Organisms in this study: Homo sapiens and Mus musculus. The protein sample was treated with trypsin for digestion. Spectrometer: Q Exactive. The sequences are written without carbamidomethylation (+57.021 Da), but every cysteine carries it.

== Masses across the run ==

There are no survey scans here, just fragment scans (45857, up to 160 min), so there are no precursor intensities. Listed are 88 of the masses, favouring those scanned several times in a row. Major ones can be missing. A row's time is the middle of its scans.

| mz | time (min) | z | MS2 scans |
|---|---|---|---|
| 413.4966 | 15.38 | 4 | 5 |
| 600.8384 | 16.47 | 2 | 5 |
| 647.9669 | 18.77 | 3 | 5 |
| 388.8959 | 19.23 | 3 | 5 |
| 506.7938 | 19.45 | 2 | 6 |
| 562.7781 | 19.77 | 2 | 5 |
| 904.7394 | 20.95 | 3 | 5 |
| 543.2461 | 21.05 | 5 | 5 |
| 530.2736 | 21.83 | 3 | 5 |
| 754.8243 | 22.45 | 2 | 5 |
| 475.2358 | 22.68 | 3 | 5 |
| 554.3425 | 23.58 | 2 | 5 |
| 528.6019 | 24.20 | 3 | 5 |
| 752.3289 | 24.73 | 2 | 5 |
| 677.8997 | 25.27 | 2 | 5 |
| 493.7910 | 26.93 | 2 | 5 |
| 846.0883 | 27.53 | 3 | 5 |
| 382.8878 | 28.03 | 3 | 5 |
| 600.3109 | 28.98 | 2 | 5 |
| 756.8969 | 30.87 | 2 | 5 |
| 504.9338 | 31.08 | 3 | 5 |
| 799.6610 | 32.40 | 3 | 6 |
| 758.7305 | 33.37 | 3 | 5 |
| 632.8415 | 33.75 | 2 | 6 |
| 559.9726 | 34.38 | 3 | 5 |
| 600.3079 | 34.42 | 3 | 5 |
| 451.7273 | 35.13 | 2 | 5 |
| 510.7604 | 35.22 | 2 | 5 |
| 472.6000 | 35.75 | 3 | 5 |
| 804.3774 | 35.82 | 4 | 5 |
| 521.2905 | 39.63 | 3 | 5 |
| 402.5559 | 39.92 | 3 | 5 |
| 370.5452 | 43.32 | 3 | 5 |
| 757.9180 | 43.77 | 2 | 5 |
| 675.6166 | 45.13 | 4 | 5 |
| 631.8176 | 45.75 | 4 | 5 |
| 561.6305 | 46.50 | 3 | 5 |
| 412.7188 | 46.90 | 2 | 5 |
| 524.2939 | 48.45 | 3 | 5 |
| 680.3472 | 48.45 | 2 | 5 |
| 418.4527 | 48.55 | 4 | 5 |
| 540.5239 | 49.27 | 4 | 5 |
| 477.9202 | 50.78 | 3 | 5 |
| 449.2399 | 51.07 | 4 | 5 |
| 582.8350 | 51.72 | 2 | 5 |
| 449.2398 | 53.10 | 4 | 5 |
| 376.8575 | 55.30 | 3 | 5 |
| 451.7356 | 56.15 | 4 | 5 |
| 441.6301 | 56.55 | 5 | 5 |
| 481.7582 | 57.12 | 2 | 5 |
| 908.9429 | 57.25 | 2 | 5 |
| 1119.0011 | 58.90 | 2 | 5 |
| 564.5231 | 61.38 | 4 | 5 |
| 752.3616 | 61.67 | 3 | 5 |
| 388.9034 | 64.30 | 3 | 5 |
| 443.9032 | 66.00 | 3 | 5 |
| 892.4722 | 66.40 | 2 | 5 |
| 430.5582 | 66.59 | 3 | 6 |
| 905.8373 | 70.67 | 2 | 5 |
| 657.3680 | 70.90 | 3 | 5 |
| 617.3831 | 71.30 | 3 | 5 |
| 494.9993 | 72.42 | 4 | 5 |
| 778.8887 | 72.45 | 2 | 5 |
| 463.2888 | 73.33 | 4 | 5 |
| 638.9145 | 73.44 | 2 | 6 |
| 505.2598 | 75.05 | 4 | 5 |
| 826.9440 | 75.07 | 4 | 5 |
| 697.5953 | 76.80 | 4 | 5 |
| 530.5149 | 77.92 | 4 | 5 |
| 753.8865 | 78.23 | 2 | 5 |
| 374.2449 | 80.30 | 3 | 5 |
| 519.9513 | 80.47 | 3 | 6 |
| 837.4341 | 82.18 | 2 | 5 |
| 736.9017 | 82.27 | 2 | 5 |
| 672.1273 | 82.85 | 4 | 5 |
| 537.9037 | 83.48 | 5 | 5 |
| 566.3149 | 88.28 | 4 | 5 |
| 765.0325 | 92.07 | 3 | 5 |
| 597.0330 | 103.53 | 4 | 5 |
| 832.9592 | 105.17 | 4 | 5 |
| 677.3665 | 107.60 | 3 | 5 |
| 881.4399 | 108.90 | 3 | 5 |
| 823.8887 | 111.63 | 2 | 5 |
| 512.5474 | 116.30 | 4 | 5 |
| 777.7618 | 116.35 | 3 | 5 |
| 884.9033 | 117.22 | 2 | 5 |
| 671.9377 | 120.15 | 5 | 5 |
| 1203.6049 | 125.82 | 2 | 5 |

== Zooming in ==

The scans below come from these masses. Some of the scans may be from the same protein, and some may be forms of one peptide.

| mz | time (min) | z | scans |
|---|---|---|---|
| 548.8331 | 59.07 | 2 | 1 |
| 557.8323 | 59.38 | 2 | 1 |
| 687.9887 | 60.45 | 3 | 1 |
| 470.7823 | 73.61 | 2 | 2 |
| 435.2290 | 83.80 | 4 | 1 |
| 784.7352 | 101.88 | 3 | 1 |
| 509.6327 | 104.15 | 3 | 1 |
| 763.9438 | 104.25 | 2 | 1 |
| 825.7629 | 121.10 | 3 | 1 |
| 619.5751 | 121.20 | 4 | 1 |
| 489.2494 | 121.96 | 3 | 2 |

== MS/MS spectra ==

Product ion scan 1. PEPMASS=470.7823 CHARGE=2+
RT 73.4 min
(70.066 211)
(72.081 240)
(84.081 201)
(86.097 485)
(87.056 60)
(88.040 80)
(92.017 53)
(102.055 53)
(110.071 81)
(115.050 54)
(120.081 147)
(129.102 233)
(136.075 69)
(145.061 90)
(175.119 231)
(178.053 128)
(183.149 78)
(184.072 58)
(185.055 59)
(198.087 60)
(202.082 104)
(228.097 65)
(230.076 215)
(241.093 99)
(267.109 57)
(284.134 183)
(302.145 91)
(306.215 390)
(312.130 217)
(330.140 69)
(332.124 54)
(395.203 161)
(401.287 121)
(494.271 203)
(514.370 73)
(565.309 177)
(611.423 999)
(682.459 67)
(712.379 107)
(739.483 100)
Rank 1: GGSGAPILLR
Match probability: 0.99
Protein: Persulfide dioxygenase ETHE1, mitochondrial (ETHE1, O95571)
Fragment annotation: 611.423 -> y(5); 86.097 -> immonium L/I; 306.215 -> y(5)++; 175.119 -> y(1); 312.130 -> b(5)-H2O; 70.066 -> immonium P; 401.287 -> y(3); 202.082 -> b(3); 739.483 -> y(7); 241.093 -> b(4)-H2O; 302.145 -> a(5); 145.061 -> internal GS; 514.370 -> y(4); 330.140 -> b(5); 682.459 -> y(6); 87.056 -> a(2); 184.072 -> b(3)-H2O; 115.050 -> b(2)

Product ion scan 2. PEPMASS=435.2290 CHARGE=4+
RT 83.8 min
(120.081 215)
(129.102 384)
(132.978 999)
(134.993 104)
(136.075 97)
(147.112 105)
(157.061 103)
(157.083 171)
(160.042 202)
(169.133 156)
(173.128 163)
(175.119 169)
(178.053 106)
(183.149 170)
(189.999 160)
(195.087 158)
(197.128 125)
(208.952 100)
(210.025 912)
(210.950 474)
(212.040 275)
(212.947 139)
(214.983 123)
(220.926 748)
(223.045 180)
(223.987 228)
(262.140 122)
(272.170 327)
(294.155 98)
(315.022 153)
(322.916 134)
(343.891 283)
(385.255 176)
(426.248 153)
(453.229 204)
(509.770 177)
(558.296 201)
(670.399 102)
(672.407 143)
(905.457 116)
Rank 1: VGHLSEPLMNRLEDK
Match probability: 0.90
Protein: FAST kinase domain-containing protein 4 (TBRG4, Q969Z0)
Fragment annotation: 129.102 -> a(2); 453.229 -> y(7)++; 558.296 -> y(9)++; 509.770 -> y(8)++; 262.140 -> y(2); 905.457 -> y(7); 147.112 -> y(1); 294.155 -> b(3)

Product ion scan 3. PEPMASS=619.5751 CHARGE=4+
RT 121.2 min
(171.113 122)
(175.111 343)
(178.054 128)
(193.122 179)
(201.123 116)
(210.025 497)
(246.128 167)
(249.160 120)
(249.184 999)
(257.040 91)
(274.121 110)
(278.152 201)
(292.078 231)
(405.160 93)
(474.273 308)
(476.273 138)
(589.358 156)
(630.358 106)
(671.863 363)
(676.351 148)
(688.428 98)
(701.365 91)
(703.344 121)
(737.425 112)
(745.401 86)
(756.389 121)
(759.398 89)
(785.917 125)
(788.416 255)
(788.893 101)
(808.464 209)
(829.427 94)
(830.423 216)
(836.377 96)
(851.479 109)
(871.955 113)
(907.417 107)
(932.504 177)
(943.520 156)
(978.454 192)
Rank 1: MCLVEIEKAPKVVAACAMPVMK
Match probability: 0.90
Protein: NADH-ubiquinone oxidoreductase 75 kDa subunit, mitochondrial (NDUFS1, P28331)
Fragment annotation: 474.273 -> y(4); 292.078 -> b(2); 278.152 -> y(2); 978.454 -> y(9); 676.351 -> y(6); 907.417 -> y(8); 836.377 -> y(7); 405.160 -> b(3); 701.365 -> y(13)++

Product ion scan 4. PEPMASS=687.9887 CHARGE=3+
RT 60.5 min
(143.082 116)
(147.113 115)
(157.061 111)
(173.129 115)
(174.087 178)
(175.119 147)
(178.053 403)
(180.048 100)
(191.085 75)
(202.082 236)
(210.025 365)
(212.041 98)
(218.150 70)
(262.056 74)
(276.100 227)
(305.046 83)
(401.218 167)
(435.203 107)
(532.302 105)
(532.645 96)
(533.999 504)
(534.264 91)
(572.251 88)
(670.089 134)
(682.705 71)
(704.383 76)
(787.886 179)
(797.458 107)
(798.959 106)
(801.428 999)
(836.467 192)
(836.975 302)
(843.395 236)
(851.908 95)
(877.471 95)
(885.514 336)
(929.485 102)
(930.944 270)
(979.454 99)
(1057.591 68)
Rank 1: NSGTQSDGEEKQPGLVMER
Match probability: 0.99
Protein: LLGL scribble cell polarity complex component 2 (LLGL2, Q6P1M3)
Fragment annotation: 801.428 -> y(7); 930.944 -> y(17)++; 202.082 -> b(2); 843.395 -> y(15)-NH3++; 787.886 -> y(14)++; 174.087 -> a(2); 401.218 -> y(7)++; 175.119 -> y(1); 435.203 -> y(3); 929.485 -> y(8); 851.908 -> y(15)++; 534.264 -> y(4); 704.383 -> y(6); 1057.591 -> y(9)

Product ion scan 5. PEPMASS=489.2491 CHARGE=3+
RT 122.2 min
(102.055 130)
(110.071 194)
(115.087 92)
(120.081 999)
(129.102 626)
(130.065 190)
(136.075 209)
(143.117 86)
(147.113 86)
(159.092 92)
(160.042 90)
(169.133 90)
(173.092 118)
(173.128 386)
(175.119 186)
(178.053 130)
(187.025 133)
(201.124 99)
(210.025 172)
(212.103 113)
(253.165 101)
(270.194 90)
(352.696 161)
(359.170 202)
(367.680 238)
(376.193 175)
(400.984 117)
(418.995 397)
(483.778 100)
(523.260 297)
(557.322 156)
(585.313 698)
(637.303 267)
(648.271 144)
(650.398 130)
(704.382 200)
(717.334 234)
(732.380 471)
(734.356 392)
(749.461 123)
Rank 1: LRWEFPNFNSR
Match probability: 0.99
Protein: FAST kinase domain-containing protein 4 (TBRG4, Q969Z0)
Fragment annotation: 120.081 -> immonium F; 585.313 -> b(4); 732.380 -> b(5); 734.356 -> y(6); 523.260 -> y(4); 637.303 -> y(5); 367.680 -> y(6)++; 717.334 -> y(6)-NH3; 359.170 -> y(3)-NH3; 704.382 -> a(5); 175.119 -> y(1); 376.193 -> y(3); 102.055 -> immonium E; 212.103 -> internal PN; 253.165 -> b(2)-NH3; 159.092 -> immonium W; 270.194 -> b(2)

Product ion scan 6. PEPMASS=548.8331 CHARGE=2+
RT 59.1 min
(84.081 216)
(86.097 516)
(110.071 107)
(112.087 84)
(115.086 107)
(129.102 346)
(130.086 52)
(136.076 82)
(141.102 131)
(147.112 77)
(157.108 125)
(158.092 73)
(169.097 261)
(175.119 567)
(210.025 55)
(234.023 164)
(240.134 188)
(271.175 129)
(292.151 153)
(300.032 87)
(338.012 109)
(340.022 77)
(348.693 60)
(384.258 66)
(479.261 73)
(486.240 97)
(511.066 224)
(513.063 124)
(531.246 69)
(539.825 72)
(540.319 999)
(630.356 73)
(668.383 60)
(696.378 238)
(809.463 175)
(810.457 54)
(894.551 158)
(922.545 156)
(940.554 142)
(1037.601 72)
Rank 1: RGGSGAPILLR
Match probability: 0.99
Protein: Persulfide dioxygenase ETHE1, mitochondrial (ETHE1, O95571)
Fragment annotation: 540.319 -> p-NH3++; 175.119 -> y(1); 86.097 -> immonium L/I; 169.097 -> internal AP; 696.378 -> b(8); 809.463 -> b(9); 894.551 -> a(10); 922.545 -> b(10); 292.151 -> b(7)++; 940.554 -> y(10); 141.102 -> internal AP-CO; 271.175 -> y(2)-NH3; 157.108 -> y(1)-H2O; 486.240 -> b(6); 112.087 -> immonium R-NH3; 158.092 -> y(1)-NH3; 539.825 -> p-H2O++; 384.258 -> y(3)-NH3; 668.383 -> a(8); 348.693 -> b(8)++

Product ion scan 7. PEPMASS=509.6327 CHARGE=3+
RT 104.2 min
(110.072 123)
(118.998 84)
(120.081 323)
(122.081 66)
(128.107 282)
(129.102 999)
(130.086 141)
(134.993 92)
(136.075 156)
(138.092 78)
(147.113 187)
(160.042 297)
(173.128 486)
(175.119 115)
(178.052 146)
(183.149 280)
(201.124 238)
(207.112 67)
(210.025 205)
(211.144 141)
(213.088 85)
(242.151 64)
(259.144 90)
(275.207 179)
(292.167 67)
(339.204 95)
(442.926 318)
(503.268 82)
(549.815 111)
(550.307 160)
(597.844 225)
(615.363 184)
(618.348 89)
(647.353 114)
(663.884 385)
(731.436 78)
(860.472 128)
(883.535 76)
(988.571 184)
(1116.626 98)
Rank 1: VTPLQKELQETLK
Match probability: 0.99
Protein: FAST kinase domain-containing protein 4 (TBRG4, Q969Z0)
Fragment annotation: 129.102 -> y(1)-H2O; 173.128 -> a(2); 663.884 -> y(11)++; 442.926 -> y(11)+++; 201.124 -> b(2); 147.113 -> y(1); 988.571 -> y(8); 615.363 -> y(10)++; 550.307 -> y(9)-NH3++; 130.086 -> y(1)-NH3; 860.472 -> y(7); 549.815 -> y(9)-H2O++; 1116.626 -> y(9); 339.204 -> internal PLQ; 618.348 -> y(5); 731.436 -> y(6)

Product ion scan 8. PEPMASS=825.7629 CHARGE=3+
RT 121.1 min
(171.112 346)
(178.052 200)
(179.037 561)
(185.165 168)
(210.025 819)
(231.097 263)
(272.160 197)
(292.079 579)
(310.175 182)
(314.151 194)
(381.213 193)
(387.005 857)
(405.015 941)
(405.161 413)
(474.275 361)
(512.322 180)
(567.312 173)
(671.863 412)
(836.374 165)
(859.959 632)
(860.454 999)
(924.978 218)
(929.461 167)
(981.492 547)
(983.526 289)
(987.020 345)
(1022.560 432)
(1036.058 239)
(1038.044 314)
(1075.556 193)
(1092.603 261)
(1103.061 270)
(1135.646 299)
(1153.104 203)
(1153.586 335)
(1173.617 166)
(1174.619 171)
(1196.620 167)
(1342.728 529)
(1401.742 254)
Rank 1: AVTELNEPLSNEDRNLLSVAYK
Match probability: 0.90
Fragment annotation: 860.454 -> y(15)++ iso1; 859.959 -> y(15)++; 981.492 -> y(17)++; 171.112 -> b(2); 1038.044 -> y(18)++; 272.160 -> b(3); 381.213 -> y(3); 310.175 -> y(2); 567.312 -> y(5)

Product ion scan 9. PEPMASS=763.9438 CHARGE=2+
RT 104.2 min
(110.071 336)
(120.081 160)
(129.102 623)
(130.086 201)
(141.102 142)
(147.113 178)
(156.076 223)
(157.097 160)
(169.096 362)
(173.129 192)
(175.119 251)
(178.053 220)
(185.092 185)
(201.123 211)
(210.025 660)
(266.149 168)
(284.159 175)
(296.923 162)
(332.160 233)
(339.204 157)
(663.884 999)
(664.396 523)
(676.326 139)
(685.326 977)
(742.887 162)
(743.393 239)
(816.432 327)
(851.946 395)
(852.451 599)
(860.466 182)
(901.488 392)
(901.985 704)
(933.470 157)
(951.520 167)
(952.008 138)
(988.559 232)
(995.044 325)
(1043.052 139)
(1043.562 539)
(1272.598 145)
Same neutral mass as scan 7, in a different charge state and at about the same time. The peaks in common include that scan's b(2), y(1), y(7), y(8) and y(11)++.
Rank 1: VTPLQKELQETLK
Match probability: 0.90
Protein: FAST kinase domain-containing protein 4 (TBRG4, Q969Z0)
Fragment annotation: 663.884 -> y(11)++; 129.102 -> y(1)-H2O; 988.559 -> y(8); 201.123 -> b(2); 130.086 -> y(1)-NH3; 173.129 -> a(2); 860.466 -> y(7); 147.113 -> y(1)

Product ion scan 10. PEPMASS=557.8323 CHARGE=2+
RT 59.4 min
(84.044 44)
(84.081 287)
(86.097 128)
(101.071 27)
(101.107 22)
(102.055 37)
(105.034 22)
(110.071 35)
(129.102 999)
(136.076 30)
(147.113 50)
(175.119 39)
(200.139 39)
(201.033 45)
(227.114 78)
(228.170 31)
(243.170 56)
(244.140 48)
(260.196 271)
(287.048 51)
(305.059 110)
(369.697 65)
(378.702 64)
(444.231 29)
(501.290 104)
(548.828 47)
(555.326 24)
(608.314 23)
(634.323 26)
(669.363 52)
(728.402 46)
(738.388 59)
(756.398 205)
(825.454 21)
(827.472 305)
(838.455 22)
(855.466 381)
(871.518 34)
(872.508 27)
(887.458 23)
Rank 1: SRPLTNSVKL
Match probability: 0.99
Protein: Tetratricopeptide repeat protein 19, mitochondrial (TTC19, Q6DKK2)
Fragment annotation: 855.466 -> b(8); 827.472 -> a(8); 84.081 -> immonium K-NH3; 260.196 -> y(2); 756.398 -> b(7); 86.097 -> immonium L/I; 227.114 -> b(2)-NH3; 369.697 -> b(7)-H2O++; 378.702 -> b(7)++; 738.388 -> b(7)-H2O; 243.170 -> y(2)-NH3; 669.363 -> b(6); 244.140 -> b(2); 548.828 -> p-H2O++; 728.402 -> a(7); 871.518 -> y(8); 555.326 -> b(5); 101.107 -> immonium K

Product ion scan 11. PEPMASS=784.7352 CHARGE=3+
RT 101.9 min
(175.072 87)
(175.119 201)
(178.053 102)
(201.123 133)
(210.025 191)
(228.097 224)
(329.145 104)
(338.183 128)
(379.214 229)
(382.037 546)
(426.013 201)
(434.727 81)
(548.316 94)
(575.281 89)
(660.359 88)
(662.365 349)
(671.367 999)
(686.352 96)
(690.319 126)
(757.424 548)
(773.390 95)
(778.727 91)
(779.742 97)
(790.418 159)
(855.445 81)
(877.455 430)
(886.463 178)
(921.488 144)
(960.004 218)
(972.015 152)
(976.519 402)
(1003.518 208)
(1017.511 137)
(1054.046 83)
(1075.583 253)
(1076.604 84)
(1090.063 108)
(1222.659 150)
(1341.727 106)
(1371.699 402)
Rank 1: SSATSPISHLPGSLMEPVEKER
Match probability: 0.90
Protein: FAST kinase domain-containing protein 4 (TBRG4, Q969Z0)
Fragment annotation: 757.424 -> y(6); 1371.699 -> y(12); 379.214 -> y(6)++; 228.097 -> b(3)-H2O; 960.004 -> y(17)++; 1003.518 -> y(18)++; 175.119 -> y(1); 886.463 -> y(7); 1017.511 -> y(8); 338.183 -> internal ISH; 329.145 -> b(4)-H2O; 686.352 -> y(12)++; 548.316 -> internal PISHL; 778.727 -> p-H2O+++; 660.359 -> y(5); 175.072 -> b(2); 1054.046 -> y(19)++; 434.727 -> y(7)-H2O++

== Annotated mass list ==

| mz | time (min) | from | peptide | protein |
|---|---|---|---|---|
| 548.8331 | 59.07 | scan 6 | RGGSGAPILLR | ETHE1 |
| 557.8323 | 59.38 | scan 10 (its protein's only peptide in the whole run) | SRPLTNSVKL | TTC19 (rests on one peptide) |
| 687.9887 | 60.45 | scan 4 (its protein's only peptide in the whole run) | NSGTQSDGEEKQPGLVMER | LLGL2 (rests on one peptide) |
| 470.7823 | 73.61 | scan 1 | GGSGAPILLR | ETHE1 |
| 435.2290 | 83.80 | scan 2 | VGHLSEPLMNRLEDK | TBRG4 |
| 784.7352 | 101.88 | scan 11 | SSATSPISHLPGSLMEPVEKER | TBRG4 |
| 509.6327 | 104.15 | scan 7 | VTPLQKELQETLK | TBRG4 |
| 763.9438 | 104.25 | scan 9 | VTPLQKELQETLK | TBRG4 |
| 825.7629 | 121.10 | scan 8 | AVTELNEPLSNEDRNLLSVAYK | - |
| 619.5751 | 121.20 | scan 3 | MCLVEIEKAPKVVAACAMPVMK | NDUFS1 |
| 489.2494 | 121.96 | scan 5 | LRWEFPNFNSR | TBRG4 |

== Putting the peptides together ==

- Scans 1 and 6: 2 peptides of Persulfide dioxygenase ETHE1, mitochondrial (ETHE1, O95571). These scans cover residues 16-26 of its 254 residues.
- Scans 2, 5, 7, 9 and 11: 4 peptides of FAST kinase domain-containing protein 4 (TBRG4, Q969Z0). These scans cover residues 41-62, 231-245, 489-501 and 564-574 of its 631 residues.